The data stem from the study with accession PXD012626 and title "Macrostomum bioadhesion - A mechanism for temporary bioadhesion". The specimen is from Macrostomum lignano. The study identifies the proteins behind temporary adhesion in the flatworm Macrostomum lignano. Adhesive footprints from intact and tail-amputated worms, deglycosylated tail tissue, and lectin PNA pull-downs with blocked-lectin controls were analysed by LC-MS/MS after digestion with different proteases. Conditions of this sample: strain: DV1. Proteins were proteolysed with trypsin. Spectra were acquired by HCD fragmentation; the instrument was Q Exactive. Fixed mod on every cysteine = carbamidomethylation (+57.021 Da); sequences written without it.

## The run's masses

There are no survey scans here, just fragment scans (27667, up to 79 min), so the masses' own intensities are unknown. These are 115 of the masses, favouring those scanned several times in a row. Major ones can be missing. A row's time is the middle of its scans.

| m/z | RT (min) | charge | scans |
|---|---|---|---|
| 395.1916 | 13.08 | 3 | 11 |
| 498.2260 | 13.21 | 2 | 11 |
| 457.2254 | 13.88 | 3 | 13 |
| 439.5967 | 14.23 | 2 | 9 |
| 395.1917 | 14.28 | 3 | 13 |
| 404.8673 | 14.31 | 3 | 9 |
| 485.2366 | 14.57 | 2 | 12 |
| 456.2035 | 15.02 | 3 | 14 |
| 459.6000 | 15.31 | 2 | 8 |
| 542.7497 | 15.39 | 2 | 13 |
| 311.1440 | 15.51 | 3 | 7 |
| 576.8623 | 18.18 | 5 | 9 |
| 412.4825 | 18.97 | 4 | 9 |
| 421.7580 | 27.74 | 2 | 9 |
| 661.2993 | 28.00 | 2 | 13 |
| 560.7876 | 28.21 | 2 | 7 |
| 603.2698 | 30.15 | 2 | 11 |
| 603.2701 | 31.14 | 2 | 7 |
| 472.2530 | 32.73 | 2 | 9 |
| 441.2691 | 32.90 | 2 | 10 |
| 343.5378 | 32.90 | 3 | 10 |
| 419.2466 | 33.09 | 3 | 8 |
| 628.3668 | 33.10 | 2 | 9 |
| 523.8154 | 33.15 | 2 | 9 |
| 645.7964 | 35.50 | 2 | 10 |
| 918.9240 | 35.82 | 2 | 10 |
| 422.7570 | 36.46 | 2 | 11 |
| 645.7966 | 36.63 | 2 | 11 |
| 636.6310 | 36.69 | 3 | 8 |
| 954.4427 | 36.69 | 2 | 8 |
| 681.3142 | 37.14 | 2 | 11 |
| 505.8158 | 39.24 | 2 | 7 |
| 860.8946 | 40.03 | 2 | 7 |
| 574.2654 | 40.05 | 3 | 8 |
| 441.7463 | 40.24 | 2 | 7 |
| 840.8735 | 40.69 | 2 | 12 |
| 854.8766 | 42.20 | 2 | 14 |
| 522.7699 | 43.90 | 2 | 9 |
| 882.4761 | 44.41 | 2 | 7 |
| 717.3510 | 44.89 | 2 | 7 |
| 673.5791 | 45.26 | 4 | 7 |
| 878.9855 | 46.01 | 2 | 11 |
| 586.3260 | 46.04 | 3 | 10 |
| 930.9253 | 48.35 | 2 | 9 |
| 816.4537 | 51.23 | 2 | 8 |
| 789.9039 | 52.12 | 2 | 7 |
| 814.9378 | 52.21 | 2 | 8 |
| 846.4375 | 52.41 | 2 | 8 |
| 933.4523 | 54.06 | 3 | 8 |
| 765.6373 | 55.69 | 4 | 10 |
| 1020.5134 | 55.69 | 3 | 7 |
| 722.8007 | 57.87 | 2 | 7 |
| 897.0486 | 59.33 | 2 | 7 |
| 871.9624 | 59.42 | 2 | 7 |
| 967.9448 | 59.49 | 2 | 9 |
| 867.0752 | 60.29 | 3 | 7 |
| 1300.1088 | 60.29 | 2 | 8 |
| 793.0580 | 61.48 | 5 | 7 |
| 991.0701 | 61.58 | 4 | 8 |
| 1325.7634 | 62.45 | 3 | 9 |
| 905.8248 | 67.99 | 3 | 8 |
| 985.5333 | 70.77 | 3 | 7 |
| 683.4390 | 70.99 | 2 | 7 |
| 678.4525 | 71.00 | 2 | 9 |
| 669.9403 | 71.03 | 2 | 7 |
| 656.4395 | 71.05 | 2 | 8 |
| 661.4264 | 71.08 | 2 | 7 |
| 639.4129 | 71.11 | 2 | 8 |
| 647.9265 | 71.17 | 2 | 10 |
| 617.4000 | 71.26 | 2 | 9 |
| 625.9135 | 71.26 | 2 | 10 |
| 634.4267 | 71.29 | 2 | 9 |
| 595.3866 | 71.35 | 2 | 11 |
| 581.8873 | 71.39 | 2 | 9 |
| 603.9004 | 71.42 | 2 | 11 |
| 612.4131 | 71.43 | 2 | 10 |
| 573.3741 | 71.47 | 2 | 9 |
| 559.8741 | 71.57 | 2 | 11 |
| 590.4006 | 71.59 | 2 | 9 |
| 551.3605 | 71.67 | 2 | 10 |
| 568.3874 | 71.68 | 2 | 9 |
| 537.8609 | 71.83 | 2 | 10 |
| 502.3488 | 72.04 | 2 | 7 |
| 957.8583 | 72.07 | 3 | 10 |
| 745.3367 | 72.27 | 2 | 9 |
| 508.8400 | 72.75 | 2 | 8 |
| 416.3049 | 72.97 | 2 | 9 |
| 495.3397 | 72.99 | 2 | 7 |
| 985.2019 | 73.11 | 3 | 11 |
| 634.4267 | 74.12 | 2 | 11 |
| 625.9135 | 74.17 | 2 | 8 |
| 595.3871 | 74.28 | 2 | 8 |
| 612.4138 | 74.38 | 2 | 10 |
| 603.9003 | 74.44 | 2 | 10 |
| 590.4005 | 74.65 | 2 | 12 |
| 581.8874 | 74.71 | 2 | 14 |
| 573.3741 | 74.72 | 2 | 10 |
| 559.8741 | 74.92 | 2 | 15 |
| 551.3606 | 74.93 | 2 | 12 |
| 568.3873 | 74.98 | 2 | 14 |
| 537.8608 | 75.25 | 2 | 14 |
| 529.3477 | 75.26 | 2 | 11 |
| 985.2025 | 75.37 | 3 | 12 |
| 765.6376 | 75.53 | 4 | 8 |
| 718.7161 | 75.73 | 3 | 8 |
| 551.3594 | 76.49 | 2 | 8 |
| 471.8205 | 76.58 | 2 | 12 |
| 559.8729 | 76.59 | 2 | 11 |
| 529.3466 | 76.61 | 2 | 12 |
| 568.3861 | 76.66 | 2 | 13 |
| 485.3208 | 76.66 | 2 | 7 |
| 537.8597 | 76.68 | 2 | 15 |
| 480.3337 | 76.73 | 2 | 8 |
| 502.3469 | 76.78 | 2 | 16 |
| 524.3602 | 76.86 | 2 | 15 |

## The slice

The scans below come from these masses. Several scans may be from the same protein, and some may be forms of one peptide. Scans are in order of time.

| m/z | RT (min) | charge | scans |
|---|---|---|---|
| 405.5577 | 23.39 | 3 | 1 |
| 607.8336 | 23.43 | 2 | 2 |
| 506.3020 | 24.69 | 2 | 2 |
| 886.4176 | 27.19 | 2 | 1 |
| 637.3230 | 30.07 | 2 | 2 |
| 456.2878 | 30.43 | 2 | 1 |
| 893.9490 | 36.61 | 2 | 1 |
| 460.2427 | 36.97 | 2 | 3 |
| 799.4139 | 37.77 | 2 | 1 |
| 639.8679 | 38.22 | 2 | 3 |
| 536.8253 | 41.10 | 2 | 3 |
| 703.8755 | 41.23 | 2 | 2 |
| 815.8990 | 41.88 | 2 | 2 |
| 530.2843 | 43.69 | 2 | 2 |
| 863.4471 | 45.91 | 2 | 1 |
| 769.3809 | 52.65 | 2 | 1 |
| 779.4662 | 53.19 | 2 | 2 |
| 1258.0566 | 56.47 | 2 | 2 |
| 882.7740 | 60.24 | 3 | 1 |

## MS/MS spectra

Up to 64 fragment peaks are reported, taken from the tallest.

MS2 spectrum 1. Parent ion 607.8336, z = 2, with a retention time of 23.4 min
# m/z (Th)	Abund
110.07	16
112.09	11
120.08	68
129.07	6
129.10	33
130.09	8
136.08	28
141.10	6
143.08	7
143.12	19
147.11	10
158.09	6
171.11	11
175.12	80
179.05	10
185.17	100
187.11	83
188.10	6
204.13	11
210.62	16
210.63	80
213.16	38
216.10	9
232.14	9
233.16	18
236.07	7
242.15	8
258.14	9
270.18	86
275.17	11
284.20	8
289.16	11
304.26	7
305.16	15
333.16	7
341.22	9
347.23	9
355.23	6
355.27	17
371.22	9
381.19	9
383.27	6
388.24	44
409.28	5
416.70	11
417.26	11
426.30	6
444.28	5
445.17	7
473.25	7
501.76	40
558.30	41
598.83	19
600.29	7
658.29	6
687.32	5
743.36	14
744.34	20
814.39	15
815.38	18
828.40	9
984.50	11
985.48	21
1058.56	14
Suggested sequence: VLGLAGSNDGRR (prob. 99%)
From: VWFD domain-containing protein (A0A1I8GGF5)
Matched peaks: a2 185.17, b3 270.18, y1 175.12, y3 388.24, y11++ 558.30, y10++ 501.76, b2 213.16, y10-NH3 985.48, y7-NH3 744.34, prec-H2O++ 598.83, internal LG-CO 143.12, y8-NH3 815.38, a4 355.27, y8-H2O 814.39, y7-H2O 743.36, y10-H2O 984.50, internal LG 171.11, y8++ 416.70, Imm-R-NH3 112.09, internal AGS 216.10, y7++ 381.19, y3-NH3 371.22, internal LGL 284.20, internal GLA 242.15, y5-NH3 600.29, y9++ 473.25, y1-NH3 158.09, internal LGLA 355.23, internal AG 129.07, b4 383.27, y6-NH3 687.32

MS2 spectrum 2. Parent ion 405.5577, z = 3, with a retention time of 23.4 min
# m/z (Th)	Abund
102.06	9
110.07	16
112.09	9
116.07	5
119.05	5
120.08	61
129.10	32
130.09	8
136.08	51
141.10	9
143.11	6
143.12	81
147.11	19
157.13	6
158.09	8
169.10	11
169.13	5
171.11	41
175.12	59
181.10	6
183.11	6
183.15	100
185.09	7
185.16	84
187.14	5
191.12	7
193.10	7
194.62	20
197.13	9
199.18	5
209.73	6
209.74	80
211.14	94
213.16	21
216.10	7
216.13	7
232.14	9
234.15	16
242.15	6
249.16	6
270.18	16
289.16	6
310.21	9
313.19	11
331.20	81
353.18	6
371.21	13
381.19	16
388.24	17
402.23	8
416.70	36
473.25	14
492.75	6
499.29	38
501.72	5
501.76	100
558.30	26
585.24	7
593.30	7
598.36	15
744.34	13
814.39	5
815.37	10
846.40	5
The same neutral mass as scan 1, in a different charge state and at about the same time. The peaks in common include scan 1's b3, y1, y3, y7++, y8++, y9++, y10++ and y11++.
Suggested sequence: VLGLAGSNDGRR (prob. 99%)
From: VWFD domain-containing protein (A0A1I8GGF5)
Matched peaks: y10++ 501.76, a2 185.16, y1 175.12, y8++ 416.70, y11++ 558.30, b2 213.16, y3++ 194.62, y3 388.24, y7++ 381.19, b3 270.18, b7 598.36, y9++ 473.25, y7-NH3 744.34, y3-NH3 371.21, y8-NH3 815.37, Imm-R-NH3 112.09, y1-NH3 158.09, internal AGS 216.10, y10-H2O++ 492.75, internal GLA 242.15, y8-H2O 814.39

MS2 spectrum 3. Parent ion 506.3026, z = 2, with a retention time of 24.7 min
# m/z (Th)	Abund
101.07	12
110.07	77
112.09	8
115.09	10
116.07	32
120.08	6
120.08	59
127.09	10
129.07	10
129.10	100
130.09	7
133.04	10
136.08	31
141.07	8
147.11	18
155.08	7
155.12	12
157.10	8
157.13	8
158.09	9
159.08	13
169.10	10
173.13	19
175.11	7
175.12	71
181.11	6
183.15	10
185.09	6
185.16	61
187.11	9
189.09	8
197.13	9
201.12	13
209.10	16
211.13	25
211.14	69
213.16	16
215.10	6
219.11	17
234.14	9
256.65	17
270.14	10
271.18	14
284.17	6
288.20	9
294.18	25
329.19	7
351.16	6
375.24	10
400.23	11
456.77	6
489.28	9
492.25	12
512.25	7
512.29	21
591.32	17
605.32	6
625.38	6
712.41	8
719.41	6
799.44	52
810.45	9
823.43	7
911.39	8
Suggested sequence: VLSSIHSLR (prob. 99%)
From: VWFD domain-containing protein (A0A1I8GGF5)
Matched peaks: Imm-H 110.07, y1 175.12, a2 185.16, y7 799.44, y4 512.29, y4++ 256.65, b2 213.16, y2-NH3 271.18, y7++ 400.23, y3 375.24, y2 288.20, y1-NH3 158.09, Imm-R-NH3 112.09, y6 712.41, y8++ 456.77, y5 625.38

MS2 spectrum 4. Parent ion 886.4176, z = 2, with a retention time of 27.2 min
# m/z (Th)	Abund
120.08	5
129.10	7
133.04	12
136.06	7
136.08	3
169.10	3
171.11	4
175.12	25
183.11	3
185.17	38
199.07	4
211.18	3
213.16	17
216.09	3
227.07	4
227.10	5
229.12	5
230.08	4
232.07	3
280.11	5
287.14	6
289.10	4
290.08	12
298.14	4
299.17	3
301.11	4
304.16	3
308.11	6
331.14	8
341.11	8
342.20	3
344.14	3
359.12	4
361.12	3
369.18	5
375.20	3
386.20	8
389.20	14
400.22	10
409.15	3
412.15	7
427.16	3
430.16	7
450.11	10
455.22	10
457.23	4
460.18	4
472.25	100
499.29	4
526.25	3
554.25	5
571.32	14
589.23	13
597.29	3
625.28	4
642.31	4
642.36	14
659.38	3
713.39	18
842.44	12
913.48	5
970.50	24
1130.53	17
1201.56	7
Suggested sequence: LVEDNACGAEAAVPAER (prob. 99%)
From: VWFD domain-containing protein (A0A1I8GGF5)
Matched peaks: y4 472.25, a2 185.17, y1 175.12, y10 970.50, y7 713.39, y11 1130.53, b2 213.16, y6 642.36, y5 571.32, Imm-C(cam) 133.04, y8 842.44, y4-NH3 455.22, internal EDN-H2O 341.11, internal EDNA 430.16, y12 1201.56, y2-NH3 287.14, internal VE 229.12, y9 913.48, b5-NH3 554.25, internal EDN 359.12, internal DNA 301.11, b6-NH3 625.28, b6 642.31, internal DN 230.08, internal PAE 298.14, internal ACG 289.10, internal AV 171.11, b4 457.23, b3 342.20, internal AC 232.07, internal PA 169.10, y3 375.20, y2 304.16, internal VED 344.14

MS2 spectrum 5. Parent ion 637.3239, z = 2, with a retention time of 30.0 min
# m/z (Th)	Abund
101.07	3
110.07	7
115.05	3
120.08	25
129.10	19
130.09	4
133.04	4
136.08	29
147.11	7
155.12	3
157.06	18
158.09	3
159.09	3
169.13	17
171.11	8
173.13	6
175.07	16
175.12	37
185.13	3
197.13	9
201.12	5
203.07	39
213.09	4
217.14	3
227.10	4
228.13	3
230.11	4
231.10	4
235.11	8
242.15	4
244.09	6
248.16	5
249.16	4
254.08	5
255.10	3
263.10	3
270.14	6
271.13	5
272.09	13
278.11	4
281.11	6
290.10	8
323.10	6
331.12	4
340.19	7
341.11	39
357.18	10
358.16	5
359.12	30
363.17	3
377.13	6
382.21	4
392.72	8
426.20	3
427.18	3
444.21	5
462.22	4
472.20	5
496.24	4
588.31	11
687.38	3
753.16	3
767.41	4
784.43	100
Suggested sequence: SDSSIPVANIDR (prob. 99%)
From: VWFD domain-containing protein (A0A1I8GGF5)
Matched peaks: y7 784.43, b2 203.07, y1 175.12, b4-H2O 359.12, internal PV-CO 169.13, a2 175.07, b3-H2O 272.09, y5 588.31, internal PV 197.13, b3 290.10, y7++ 392.72, internal VA 171.11, internal SI-CO 173.13, b4 377.13, internal SI 201.12, b5-H2O 472.20, internal PVAN 382.21, y7-NH3 767.41, y1-NH3 158.09, y6 687.38, internal NI 228.13

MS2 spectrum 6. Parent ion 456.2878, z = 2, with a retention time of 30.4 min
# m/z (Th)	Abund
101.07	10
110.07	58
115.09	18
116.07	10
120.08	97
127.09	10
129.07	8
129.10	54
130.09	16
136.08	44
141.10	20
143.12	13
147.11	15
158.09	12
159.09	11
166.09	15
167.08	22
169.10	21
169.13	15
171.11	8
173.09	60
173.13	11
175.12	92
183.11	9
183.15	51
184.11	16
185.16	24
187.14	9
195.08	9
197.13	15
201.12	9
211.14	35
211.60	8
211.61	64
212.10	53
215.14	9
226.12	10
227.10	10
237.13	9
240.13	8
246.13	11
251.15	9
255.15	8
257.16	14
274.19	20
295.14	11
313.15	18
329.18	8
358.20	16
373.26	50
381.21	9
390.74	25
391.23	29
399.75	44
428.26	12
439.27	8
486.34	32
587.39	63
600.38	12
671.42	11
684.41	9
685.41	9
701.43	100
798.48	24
Suggested sequence: LPNTLVVR (prob. 99%)
From: VWFD domain-containing protein (A0A1I8GGF5)
Matched peaks: y6 701.43, y1 175.12, y5 587.39, a2 183.15, y3 373.26, y7++ 399.75, b2 211.14, y4 486.34, y7-NH3++ 391.23, y7-H2O++ 390.74, y7 798.48, y2 274.19, internal PNT 313.15, y2-NH3 257.16, y1-NH3 158.09, internal PNT-H2O 295.14, y6-NH3 684.41, internal NTL 329.18

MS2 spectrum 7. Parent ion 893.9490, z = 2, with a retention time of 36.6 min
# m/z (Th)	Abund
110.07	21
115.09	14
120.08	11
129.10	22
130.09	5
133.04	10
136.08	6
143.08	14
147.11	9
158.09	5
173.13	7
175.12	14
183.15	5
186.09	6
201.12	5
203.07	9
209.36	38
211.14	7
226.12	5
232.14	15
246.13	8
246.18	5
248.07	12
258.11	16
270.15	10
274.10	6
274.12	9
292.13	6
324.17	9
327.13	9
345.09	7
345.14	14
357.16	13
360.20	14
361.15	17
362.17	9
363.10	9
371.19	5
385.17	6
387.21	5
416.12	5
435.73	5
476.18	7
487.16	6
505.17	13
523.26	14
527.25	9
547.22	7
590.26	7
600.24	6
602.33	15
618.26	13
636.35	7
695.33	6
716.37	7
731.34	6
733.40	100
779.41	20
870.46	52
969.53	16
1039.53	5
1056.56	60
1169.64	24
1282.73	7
Suggested sequence: AADSCLISVHPLYQGR (prob. 99%)
From: VWFD domain-containing protein (A0A1I8GGF5)
Matched peaks: y6 733.40, y9 1056.56, y7 870.46, y10 1169.64, Imm-H 110.07, internal SCL 361.15, b3 258.11, y8 969.53, y2 232.14, y4 523.26, b4 345.14, y1 175.12, y3 360.20, b2 143.08, a2 115.09, b6 618.26, b5 505.17, internal SC 248.07, Imm-C(cam) 133.04, internal DS 203.07, internal CL 274.12, internal SVH 324.17, b4-H2O 327.13, internal DSC 363.10, internal CL-CO 246.13, y11 1282.73, internal PL 211.14, internal DSCL 476.18, internal IS-CO 173.13, a6 590.26, y6-NH3 716.37, internal DSC-H2O 345.09, y5 636.35, Imm-Y 136.08, internal YQ 292.13, internal QG 186.09, internal ADS 274.10, b6-H2O 600.24, b5-H2O 487.16, b7 731.34, internal CLI 387.21, y1-NH3 158.09, internal PL-CO 183.15, internal IS 201.12, y9-NH3 1039.53

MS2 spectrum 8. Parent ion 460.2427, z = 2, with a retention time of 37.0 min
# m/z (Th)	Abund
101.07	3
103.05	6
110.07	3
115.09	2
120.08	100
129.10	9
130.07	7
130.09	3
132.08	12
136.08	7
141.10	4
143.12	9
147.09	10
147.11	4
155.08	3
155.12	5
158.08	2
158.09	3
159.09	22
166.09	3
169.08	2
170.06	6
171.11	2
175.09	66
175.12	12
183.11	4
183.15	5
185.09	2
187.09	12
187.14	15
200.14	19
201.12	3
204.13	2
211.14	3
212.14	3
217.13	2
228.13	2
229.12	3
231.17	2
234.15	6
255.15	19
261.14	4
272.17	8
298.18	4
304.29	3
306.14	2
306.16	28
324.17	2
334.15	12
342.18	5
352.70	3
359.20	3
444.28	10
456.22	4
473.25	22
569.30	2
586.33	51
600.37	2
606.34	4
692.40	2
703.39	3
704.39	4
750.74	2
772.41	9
Suggested sequence: FWLNSPR (prob. 99%)
From: VWFD domain-containing protein (A0A1I8GGF5)
Matched peaks: Imm-F 120.08, y5 586.33, a2 306.16, y4 473.25, Imm-W 159.09, internal LN-CO 200.14, y2-NH3 255.15, y1 175.12, b2 334.15, y6 772.41, y2 272.17, y3-NH3 342.18, y4-NH3 456.22, y1-NH3 158.09, y3 359.20, y5-NH3 569.30, internal LN 228.13, internal SP 185.09

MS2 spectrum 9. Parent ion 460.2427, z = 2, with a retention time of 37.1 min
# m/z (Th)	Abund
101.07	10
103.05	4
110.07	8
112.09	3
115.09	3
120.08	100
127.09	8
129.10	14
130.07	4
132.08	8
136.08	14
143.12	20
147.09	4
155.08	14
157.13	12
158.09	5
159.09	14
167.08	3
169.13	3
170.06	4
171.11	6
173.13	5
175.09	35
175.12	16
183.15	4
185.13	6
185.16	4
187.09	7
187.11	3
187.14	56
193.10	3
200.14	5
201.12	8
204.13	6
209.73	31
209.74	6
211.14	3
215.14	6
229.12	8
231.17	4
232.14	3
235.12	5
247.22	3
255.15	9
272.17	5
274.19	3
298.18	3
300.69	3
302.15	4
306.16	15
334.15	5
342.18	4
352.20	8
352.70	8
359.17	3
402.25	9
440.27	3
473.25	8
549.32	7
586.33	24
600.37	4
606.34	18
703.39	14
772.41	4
Same precursor as scan 8 and at about the same time. Shared peaks include scan 8's b2, y1, y2, y4, y5 and y6.
Suggested sequence: FWLNSPR (prob. 98%)
From: VWFD domain-containing protein (A0A1I8GGF5)
Matched peaks: Imm-F 120.08, y5 586.33, y1 175.12, a2 306.16, Imm-W 159.09, y2-NH3 255.15, y4 473.25, y1-NH3 158.09, b2 334.15, y2 272.17, y6 772.41, y3-NH3 342.18, Imm-R-NH3 112.09

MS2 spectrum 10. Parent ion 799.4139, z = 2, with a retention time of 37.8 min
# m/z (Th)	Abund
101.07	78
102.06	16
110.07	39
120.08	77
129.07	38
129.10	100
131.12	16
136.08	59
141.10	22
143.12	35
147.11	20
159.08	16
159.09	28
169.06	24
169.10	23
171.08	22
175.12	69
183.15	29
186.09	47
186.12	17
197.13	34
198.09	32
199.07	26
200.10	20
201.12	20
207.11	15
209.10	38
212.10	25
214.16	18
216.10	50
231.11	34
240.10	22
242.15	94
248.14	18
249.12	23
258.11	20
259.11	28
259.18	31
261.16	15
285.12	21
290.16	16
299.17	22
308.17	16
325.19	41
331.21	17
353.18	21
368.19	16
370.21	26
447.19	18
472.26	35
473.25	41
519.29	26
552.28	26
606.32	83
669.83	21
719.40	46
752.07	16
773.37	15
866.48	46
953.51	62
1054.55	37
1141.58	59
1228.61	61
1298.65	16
Suggested sequence: AGIQSSTSFLSSTGVR (prob. 99%)
From: VWFD domain-containing protein (A0A1I8GGF5)
Matched peaks: b3 242.15, y6 606.32, a2 101.07, Imm-F 120.08, y1 175.12, y9 953.51, y12 1228.61, y11 1141.58, internal QS 216.10, y7 719.40, y8 866.48, b2 129.07, y10 1054.55, internal QS-H2O 198.09, y5 519.29, b4 370.21, internal GIQ 299.17, y13-H2O++ 669.83, b4-NH3 353.18, internal LS 201.12, a3 214.16, y3 331.21, internal TG 159.08

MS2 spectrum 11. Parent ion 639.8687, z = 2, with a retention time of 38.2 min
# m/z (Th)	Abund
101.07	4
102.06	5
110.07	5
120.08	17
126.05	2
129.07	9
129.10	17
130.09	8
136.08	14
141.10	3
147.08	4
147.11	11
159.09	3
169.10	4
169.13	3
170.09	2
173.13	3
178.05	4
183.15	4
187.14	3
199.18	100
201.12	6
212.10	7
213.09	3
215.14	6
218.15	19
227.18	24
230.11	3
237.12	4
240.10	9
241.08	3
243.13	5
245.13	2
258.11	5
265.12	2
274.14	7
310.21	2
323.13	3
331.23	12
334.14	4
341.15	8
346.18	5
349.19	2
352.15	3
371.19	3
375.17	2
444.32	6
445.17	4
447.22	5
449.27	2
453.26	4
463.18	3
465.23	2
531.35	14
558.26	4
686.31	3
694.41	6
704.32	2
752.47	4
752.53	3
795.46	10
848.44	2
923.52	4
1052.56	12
Suggested sequence: LIEQTYSLIAK (prob. 99%)
From: VWFD domain-containing protein (A0A1I8GGF5)
Matched peaks: a2 199.18, b2 227.18, y2 218.15, y1-H2O 129.10, Imm-Y 136.08, y5 531.35, y9 1052.56, y3 331.23, y1 147.11, y7 795.46, internal EQ-H2O 240.10, y1-NH3 130.09, internal QT-H2O 212.10, y2-NH3 201.12, internal IE-CO 215.14, y6 694.41, y4 444.32, internal IE 243.13, internal EQ 258.11, Imm-E 102.06, y8 923.52, Imm-Q 101.07, internal TYS-H2O 334.14, internal TY-CO 237.12, y8-H2O++ 453.26, internal QT 230.11, internal IEQ 371.19, internal TYS 352.15, internal TY 265.12, internal TYSL 465.23

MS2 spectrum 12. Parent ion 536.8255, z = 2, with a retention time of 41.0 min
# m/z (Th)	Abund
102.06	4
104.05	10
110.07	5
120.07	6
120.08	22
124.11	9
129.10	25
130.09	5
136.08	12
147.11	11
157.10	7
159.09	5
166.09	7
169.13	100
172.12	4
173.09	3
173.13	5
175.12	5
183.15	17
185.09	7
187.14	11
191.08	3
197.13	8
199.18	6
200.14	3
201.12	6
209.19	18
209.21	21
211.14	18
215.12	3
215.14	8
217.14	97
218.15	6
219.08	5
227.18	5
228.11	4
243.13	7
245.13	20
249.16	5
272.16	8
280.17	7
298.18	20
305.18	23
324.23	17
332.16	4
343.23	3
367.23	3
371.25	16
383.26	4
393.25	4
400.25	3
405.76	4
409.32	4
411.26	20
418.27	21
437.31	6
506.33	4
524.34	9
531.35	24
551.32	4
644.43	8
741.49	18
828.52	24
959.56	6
Suggested sequence: IMSPILLSAK (prob. 99%)
From: VWFD domain-containing protein (A0A1I8GGF5)
Matched peaks: a2 217.14, y1-H2O 129.10, y8 828.52, y5 531.35, y3 305.18, y4 418.27, b2 245.13, internal SPI 298.18, internal SPIL 411.26, y7 741.49, internal PIL 324.23, y7++ 371.25, y1 147.11, Imm-M 104.05, internal PILLS 524.34, internal LSA 272.16, y6 644.43, internal SPI-H2O 280.17, y2 218.15, y9 959.56, internal PILL 437.31, y2-NH3 201.12, y1-NH3 130.09, b3 332.16, y8-H2O++ 405.76, y4-H2O 400.25, y2-H2O 200.14

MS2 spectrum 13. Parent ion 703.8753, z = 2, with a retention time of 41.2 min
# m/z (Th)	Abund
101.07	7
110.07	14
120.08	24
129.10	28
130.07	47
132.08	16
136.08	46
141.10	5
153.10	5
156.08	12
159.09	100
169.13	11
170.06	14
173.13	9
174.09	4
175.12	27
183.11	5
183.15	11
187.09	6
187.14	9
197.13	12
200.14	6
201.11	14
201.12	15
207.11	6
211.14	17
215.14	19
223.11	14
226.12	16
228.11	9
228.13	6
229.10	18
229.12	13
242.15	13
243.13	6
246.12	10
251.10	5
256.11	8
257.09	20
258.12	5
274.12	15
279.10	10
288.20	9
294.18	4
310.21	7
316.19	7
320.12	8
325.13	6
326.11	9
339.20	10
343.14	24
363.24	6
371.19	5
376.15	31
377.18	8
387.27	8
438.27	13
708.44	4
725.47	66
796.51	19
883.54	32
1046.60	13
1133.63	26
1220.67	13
Suggested sequence: WSSYSAPQIVLR (prob. 99%)
From: VWFD domain-containing protein (A0A1I8GGF5)
Matched peaks: Imm-W 159.09, y6 725.47, Imm-Y 136.08, y8 883.54, y1 175.12, y10 1133.63, b3-H2O 343.14, y7 796.51, internal PQ 226.12, b2 274.12, internal SY-CO 223.11, y11 1220.67, internal QI 242.15, internal PQIV 438.27, y9 1046.60, a2 246.12, internal PQI 339.20, y2 288.20, y3 387.27, b2-H2O 256.11, Imm-Q 101.07, y6++ 363.24, internal SY 251.10, y6-NH3 708.44

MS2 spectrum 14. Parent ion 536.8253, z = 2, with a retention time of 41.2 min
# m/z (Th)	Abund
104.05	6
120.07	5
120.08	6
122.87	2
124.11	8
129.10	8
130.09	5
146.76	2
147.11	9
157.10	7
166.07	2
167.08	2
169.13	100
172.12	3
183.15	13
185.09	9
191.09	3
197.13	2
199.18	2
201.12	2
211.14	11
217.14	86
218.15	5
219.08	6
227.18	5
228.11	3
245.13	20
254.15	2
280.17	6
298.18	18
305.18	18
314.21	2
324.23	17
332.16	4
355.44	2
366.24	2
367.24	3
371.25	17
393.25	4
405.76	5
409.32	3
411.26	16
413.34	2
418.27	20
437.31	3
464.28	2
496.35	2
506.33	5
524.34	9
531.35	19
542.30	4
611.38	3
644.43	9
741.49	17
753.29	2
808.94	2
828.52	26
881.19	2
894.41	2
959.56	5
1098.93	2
The same precursor as scan 12 and at about the same time. Recurring here: scan 12's y3, y4, y5, y6, y7, y7++, y8 and y9.
Suggested sequence: IMSPILLSAK (prob. 99%)
From: VWFD domain-containing protein (A0A1I8GGF5)
Matched peaks: a2 217.14, y8 828.52, y4 418.27, b2 245.13, y5 531.35, y3 305.18, internal SPI 298.18, internal PIL 324.23, y7 741.49, y7++ 371.25, internal SPIL 411.26, internal PI-CO 183.15, internal PI 211.14, internal PILLS 524.34, y6 644.43, internal SP 185.09, y1 147.11, y1-H2O 129.10, internal SP-CO 157.10, internal SPI-H2O 280.17, internal MS 219.08, Imm-M 104.05, y2 218.15, internal IL 227.18, y1-NH3 130.09, y9 959.56, y8-H2O++ 405.76, b3 332.16, b5 542.30, internal PILL 437.31, internal MS-CO 191.09, y6-NH3++ 314.21, y2-NH3 201.12, internal SP-H2O 167.08, internal IL-CO 199.18

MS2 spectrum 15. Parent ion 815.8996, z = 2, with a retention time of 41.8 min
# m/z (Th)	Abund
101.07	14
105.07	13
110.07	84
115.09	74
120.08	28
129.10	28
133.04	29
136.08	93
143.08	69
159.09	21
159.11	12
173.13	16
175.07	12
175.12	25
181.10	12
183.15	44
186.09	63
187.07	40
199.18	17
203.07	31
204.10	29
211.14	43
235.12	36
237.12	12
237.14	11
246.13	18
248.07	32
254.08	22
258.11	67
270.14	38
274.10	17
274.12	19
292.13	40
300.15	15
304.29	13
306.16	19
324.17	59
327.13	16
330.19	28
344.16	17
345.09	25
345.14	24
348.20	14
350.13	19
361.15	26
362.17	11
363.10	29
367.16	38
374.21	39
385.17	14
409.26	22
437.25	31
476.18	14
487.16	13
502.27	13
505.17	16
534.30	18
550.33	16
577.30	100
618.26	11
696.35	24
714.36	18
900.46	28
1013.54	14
Against scan 7, the neutral mass is about 156.10 Da lighter. The peaks in common include that scan's b2, b3, b4, b5 and b6. Moved by the same mass: that scan's y3 to 204.10 (y2 here), y4 to 367.16 (y3 here), y6 to 577.30 (y5 here), y7 to 714.36 (y6 here), y9 to 900.46 (y8 here).
Suggested sequence: AADSCLISVHPLYQG (prob. 99%)
From: VWFD domain-containing protein (A0A1I8GGF5)
Matched peaks: y5 577.30, Imm-Y 136.08, Imm-H 110.07, a2 115.09, b2 143.08, b3 258.11, y2-H2O 186.09, internal SVH 324.17, internal PL-CO 183.15, internal PL 211.14, y2-NH3 187.07, internal YQ 292.13, internal PLY 374.21, y3 367.16, internal HP 235.12, internal SC 248.07, internal DS 203.07, internal ISVH 437.25, Imm-C(cam) 133.04, internal DSC 363.10, y2 204.10, y8 900.46, internal SCL 361.15, internal DSC-H2O 345.09, b4 345.14, y3-NH3 350.13, internal CL 274.12, internal SVH-H2O 306.16, y6 714.36, internal CL-CO 246.13, internal ADS 274.10, b5 505.17, b4-H2O 327.13, y9 1013.54, Imm-Q 101.07, internal DSCL 476.18, internal HPL 348.20, internal PLYQ 502.27, b5-H2O 487.16, internal DS-CO 175.07, b6 618.26, internal VH 237.14

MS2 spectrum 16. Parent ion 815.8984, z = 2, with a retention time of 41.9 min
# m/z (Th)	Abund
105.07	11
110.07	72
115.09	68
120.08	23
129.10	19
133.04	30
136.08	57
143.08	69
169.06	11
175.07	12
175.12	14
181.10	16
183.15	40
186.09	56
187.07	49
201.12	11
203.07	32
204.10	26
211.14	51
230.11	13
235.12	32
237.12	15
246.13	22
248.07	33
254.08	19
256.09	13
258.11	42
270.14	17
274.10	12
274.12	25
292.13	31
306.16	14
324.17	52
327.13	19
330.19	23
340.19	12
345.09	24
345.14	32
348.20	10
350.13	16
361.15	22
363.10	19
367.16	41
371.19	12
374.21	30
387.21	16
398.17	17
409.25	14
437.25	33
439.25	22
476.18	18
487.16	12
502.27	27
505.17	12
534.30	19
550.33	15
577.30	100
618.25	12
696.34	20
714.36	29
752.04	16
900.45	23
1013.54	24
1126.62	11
The same precursor as scan 15 and at about the same time. Recurring here: scan 15's b5, b6, y2, y3, y5, y6, y8 and y9.
Suggested sequence: AADSCLISVHPLYQG (prob. 99%)
From: VWFD domain-containing protein (A0A1I8GGF5)
Matched peaks: y5 577.30, Imm-H 110.07, b2 143.08, a2 115.09, Imm-Y 136.08, y2-H2O 186.09, internal SVH 324.17, internal PL 211.14, y2-NH3 187.07, b3 258.11, y3 367.16, internal PL-CO 183.15, internal SC 248.07, internal ISVH 437.25, b4 345.14, internal DS 203.07, internal HP 235.12, internal YQ 292.13, internal PLY 374.21, Imm-C(cam) 133.04, y6 714.36, internal PLYQ 502.27, y2 204.10, internal CL 274.12, internal DSC-H2O 345.09, y9 1013.54, y8 900.45, internal CL-CO 246.13, internal SCL 361.15, internal DSC 363.10, b4-H2O 327.13, internal DSCL 476.18, internal CLI 387.21, y3-NH3 350.13, internal SVH-H2O 306.16, internal ADS-H2O 256.09, a3 230.11, internal ADS 274.10, internal DS-CO 175.07, b5-H2O 487.16, b5 505.17, b6 618.25, internal IS 201.12, y10 1126.62, internal HPL 348.20

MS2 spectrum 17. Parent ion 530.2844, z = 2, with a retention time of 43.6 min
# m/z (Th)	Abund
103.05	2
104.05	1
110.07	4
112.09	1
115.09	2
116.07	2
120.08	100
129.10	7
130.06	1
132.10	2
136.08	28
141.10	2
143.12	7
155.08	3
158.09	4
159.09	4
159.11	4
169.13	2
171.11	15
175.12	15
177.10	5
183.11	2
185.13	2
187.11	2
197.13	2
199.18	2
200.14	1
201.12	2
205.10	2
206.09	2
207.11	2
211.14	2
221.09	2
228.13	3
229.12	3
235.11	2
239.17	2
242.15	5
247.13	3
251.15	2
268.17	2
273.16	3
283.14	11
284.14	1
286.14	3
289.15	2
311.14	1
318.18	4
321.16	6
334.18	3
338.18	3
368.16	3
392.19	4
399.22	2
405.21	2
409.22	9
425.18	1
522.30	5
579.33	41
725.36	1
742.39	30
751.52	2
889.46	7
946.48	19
Suggested sequence: LGFYGLAYR (prob. 99%)
From: VWFD domain-containing protein (A0A1I8GGF5)
Matched peaks: Imm-F 120.08, y5 579.33, y6 742.39, Imm-Y 136.08, y8 946.48, b2 171.11, y1 175.12, internal FY-CO 283.14, y3 409.22, a2 143.12, y7 889.46, y2-NH3 321.16, internal GF-CO 177.10, y4 522.30, internal GLA 242.15, y1-NH3 158.09, b3 318.18, y3-NH3 392.19, internal YGL 334.18, y2 338.18, internal GFY 368.16, internal AY-CO 207.11, internal LA 185.13, internal GF 205.10, internal AY 235.11, internal YGLA 405.21, internal YG 221.09, Imm-R-NH3 112.09, internal GFYG 425.18, internal FY 311.14, y6-NH3 725.36

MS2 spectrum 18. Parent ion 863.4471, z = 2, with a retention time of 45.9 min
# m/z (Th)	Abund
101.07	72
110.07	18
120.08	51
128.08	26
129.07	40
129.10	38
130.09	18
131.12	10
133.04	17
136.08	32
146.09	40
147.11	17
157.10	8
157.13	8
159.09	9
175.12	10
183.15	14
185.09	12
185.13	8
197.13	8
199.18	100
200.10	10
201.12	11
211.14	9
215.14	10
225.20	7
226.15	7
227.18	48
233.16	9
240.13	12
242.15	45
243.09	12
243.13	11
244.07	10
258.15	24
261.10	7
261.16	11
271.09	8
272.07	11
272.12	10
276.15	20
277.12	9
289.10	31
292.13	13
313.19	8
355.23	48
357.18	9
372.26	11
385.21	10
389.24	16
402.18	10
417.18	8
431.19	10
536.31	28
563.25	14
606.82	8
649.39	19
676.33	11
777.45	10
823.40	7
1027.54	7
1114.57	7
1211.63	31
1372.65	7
Suggested sequence: ILQCPSSYQLFLEK (prob. 99%)
From: VWFD domain-containing protein (A0A1I8GGF5)
Matched peaks: a2 199.18, Imm-Q 101.07, Imm-F 120.08, b2 227.18, b3 355.23, internal LQ 242.15, y1-H2O 129.10, Imm-Y 136.08, y10 1211.63, internal QC 289.10, y4 536.31, y2-H2O 258.15, y2 276.15, y5 649.39, y1-NH3 130.09, y1 147.11, Imm-C(cam) 133.04, y3 389.24, internal PSSYQ 563.25, internal YQ 292.13, internal PS 185.09, internal LE 243.13, internal PSSYQL 676.33, internal LF 261.16, y6 777.45, internal PSS 272.12, internal LQC 402.18, internal LE-CO 215.14, internal LF-CO 233.16, internal PS-CO 157.10, y9 1114.57, internal QC-CO 261.10, y8 1027.54

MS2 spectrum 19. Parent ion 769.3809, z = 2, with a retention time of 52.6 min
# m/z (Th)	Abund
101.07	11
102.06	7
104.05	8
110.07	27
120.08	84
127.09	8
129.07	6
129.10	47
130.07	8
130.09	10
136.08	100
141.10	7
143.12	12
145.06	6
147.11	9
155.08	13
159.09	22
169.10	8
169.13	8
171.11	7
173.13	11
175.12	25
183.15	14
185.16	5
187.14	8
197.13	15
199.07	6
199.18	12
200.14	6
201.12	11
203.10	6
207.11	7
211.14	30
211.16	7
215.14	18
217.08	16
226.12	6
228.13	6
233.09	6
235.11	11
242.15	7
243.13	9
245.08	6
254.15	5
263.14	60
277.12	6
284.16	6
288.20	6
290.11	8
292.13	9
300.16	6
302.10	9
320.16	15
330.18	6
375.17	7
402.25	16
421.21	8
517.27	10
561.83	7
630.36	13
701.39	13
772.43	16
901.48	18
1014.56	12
Suggested sequence: GSYSELEAALDNLR (prob. 99%)
From: VWFD domain-containing protein (A0A1I8GGF5)
Matched peaks: Imm-Y 136.08, y1 175.12, y8 901.48, y3 402.25, y7 772.43, y6 701.39, y5 630.36, y9 1014.56, y4 517.27, b3-H2O 290.11, Imm-E 102.06, b2 145.06, y2 288.20, internal ALD 300.16

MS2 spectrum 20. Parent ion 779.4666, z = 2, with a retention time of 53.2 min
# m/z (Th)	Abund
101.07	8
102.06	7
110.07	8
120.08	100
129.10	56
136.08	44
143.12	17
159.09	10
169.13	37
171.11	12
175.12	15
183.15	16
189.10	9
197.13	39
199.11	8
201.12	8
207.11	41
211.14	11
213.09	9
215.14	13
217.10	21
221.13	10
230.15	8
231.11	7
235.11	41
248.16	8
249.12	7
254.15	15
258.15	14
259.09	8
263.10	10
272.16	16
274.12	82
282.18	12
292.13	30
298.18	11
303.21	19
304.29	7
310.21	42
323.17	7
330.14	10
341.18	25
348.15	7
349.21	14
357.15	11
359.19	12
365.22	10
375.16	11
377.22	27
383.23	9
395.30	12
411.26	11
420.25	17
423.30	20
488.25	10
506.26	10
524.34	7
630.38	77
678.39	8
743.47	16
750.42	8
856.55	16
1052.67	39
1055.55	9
Suggested sequence: FSGLTPVLLPIATTK (prob. 99%)
From: VWFD domain-containing protein (A0A1I8GGF5)
Matched peaks: Imm-F 120.08, b3-H2O 274.12, y6 630.38, y1-H2O 129.10, internal PVL 310.21, b2 235.11, a2 207.11, internal PV 197.13, y10 1052.67, internal PV-CO 169.13, b3 292.13, b2-H2O 217.10, internal PVLL 423.30, y4 420.25, internal GL-CO 143.12, internal GLT 272.16, y8 856.55, internal LP-CO 183.15, y7 743.47, internal GLT-H2O 254.15, y3 349.21, internal SGL 258.15, internal LT 215.14, internal PIA 282.18, internal GL 171.11, internal SGLT 359.19, internal TPV 298.18, internal LP 211.14, internal LTPV 411.26, b5-H2O 488.25, b5 506.26, internal PIAT 383.23, y2-H2O 230.15, y2 248.16, internal TP 199.11

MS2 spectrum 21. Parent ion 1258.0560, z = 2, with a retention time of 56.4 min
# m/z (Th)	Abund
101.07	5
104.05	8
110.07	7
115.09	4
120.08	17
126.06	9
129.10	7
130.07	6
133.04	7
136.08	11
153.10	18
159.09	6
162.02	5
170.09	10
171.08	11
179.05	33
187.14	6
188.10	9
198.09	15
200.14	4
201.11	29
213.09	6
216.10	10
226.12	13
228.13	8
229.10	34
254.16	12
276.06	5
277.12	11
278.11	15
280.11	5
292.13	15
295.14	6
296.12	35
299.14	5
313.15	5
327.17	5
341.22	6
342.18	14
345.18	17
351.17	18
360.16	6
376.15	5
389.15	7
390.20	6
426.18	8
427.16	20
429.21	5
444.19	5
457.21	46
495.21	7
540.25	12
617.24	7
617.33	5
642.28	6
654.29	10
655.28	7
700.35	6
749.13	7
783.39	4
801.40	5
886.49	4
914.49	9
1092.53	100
Suggested sequence: QSPMLDCFETVDPRPYWTIC (prob. 90%)
From: VWFD domain-containing protein (A0A1I8GGF5)
Matched peaks: y8 1092.53, internal PMLD 457.21, b3-NH3 296.12, internal PM 229.10, y1 179.05, internal PM-CO 201.11, b4-NH3 427.16, Imm-F 120.08, y2 292.13, b2-H2O 198.09, internal PML 342.18, internal PR 254.16, b5-NH3 540.25, internal FE 277.12, Imm-Y 136.08, b2 216.10, b6-H2O 654.29, a2 188.10, b4-H2O 426.18, Imm-M 104.05, b6-NH3 655.28, Imm-C(cam) 133.04, internal LDC 389.15, internal PMLDC 617.24, internal DP 213.09, internal MLD 360.16, Imm-W 159.09, b3-H2O 295.14, internal PRPYW 700.35, internal PRPYWT 801.40, a1 101.07, internal DC 276.06, b3 313.15, b4 444.19, internal SPML 429.21

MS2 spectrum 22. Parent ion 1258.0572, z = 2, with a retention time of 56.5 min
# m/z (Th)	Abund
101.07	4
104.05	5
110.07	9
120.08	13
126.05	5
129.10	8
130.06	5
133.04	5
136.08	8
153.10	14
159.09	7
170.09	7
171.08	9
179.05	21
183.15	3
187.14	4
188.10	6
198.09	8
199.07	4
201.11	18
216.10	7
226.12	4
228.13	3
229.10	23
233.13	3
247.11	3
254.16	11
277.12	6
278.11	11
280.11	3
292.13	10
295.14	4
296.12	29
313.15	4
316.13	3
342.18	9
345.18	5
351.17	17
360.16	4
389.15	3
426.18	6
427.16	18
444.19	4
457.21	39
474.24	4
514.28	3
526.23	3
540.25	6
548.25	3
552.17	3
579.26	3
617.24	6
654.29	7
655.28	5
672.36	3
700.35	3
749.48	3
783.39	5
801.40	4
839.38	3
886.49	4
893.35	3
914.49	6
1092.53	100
Same precursor as scan 21 and at about the same time. Shared peaks include scan 21's b2, b3, b4, y1, y2 and y8.
Suggested sequence: QSPMLDCFETVDPRPYWTIC (prob. 90%)
From: VWFD domain-containing protein (A0A1I8GGF5)
Matched peaks: y8 1092.53, internal PMLD 457.21, b3-NH3 296.12, internal PM 229.10, y1 179.05, internal PM-CO 201.11, b4-NH3 427.16, Imm-F 120.08, internal PR 254.16, y2 292.13, internal PML 342.18, b2-H2O 198.09, Imm-Y 136.08, b2 216.10, b6-H2O 654.29, Imm-W 159.09, b5-NH3 540.25, b4-H2O 426.18, internal PMLDC 617.24, internal FE 277.12, a2 188.10, b6-NH3 655.28, Imm-M 104.05, Imm-C(cam) 133.04, a1 101.07, b3 313.15, internal MLD 360.16, b4 444.19, internal PRPYWT 801.40, b3-H2O 295.14, b2-NH3 199.07, internal DCFE 552.17, internal LDC 389.15, internal PYWT 548.25, internal SPM 316.13, internal PRPYW 700.35, y6 839.38, y4 579.26, internal PRPY 514.28

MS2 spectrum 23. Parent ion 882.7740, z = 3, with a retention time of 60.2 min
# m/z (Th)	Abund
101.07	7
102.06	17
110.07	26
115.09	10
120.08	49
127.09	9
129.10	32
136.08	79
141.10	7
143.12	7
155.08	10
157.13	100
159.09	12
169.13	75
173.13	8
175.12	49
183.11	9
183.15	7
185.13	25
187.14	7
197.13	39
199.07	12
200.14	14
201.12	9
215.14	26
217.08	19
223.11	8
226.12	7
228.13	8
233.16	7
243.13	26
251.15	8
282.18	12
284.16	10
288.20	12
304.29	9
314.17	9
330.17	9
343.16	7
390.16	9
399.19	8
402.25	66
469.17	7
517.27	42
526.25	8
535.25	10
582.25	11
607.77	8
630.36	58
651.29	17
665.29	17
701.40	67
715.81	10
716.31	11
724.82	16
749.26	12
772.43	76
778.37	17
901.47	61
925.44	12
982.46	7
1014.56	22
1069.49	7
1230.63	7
Compared with scan 19, this peptide measures about 1108.55 Da heavier. The peaks in common include scan 19's y2, y3, y4, y5, y6, y7, y8 and y9.
Suggested sequence: ALPVSDEHLFGSYSELEAALDNLR (prob. 99%)
From: VWFD domain-containing protein (A0A1I8GGF5)
Matched peaks: a2 157.13, Imm-Y 136.08, y7 772.43, internal PV-CO 169.13, y6 701.40, y3 402.25, y8 901.47, y5 630.36, y1 175.12, Imm-F 120.08, y4 517.27, internal PV 197.13, internal EL-CO 215.14, internal EL 243.13, Imm-H 110.07, b2 185.13, y9 1014.56, internal SE 217.08, internal PVSDEH 665.29, Imm-E 102.06, internal NL-CO 200.14, y2 288.20, internal SE-H2O 199.07, b3 282.18, internal PVS 284.16, internal LEA 314.17, internal SEL 330.17, internal HL 251.15, internal PVSD 399.19, internal NL 228.13, internal SDEH 469.17, y11 1230.63, internal LDN 343.16

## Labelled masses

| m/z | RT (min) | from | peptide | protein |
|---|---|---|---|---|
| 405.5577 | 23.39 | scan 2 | VLGLAGSNDGRR | VWFD domain-containing protein (A0A1I8GGF5) |
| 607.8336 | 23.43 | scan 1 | VLGLAGSNDGRR | VWFD domain-containing protein (A0A1I8GGF5) |
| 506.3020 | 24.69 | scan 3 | VLSSIHSLR | VWFD domain-containing protein (A0A1I8GGF5) |
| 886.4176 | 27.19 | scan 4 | LVEDNACGAEAAVPAER | VWFD domain-containing protein (A0A1I8GGF5) |
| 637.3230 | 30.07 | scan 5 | SDSSIPVANIDR | VWFD domain-containing protein (A0A1I8GGF5) |
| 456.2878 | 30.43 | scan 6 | LPNTLVVR | VWFD domain-containing protein (A0A1I8GGF5) |
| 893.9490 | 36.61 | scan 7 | AADSCLISVHPLYQGR | VWFD domain-containing protein (A0A1I8GGF5) |
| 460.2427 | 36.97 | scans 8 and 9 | FWLNSPR | VWFD domain-containing protein (A0A1I8GGF5) |
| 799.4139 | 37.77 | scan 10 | AGIQSSTSFLSSTGVR | VWFD domain-containing protein (A0A1I8GGF5) |
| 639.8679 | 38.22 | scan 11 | LIEQTYSLIAK | VWFD domain-containing protein (A0A1I8GGF5) |
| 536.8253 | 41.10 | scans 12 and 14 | IMSPILLSAK | VWFD domain-containing protein (A0A1I8GGF5) |
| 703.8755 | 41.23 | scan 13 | WSSYSAPQIVLR | VWFD domain-containing protein (A0A1I8GGF5) |
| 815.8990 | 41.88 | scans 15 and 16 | AADSCLISVHPLYQG | VWFD domain-containing protein (A0A1I8GGF5) |
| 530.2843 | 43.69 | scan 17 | LGFYGLAYR | VWFD domain-containing protein (A0A1I8GGF5) |
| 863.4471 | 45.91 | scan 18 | ILQCPSSYQLFLEK | VWFD domain-containing protein (A0A1I8GGF5) |
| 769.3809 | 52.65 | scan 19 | GSYSELEAALDNLR | VWFD domain-containing protein (A0A1I8GGF5) |
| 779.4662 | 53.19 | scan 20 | FSGLTPVLLPIATTK | VWFD domain-containing protein (A0A1I8GGF5) |
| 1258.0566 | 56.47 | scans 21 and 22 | QSPMLDCFETVDPRPYWTIC | VWFD domain-containing protein (A0A1I8GGF5) |
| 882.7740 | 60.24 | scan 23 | ALPVSDEHLFGSYSELEAALDNLR | VWFD domain-containing protein (A0A1I8GGF5) |

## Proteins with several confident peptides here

- Scans 1, 2, 3, 4, 5, 6, 7, 8, 9, 10, 11, 12, 13, 14, 15, 16, 17, 18, 19, 20, 21, 22 and 23: 18 peptides of VWFD domain-containing protein (A0A1I8GGF5). These scans cover residues 649-658, 736-746, 902-917, 1010-1023, 1149-1163, 1471-1479, 2106-2124, 2945-2953, 3323-3334, 3488-3495, 3499-3526, 3581-3600, 3666-3682 and 3716-3739 of its 3924 residues.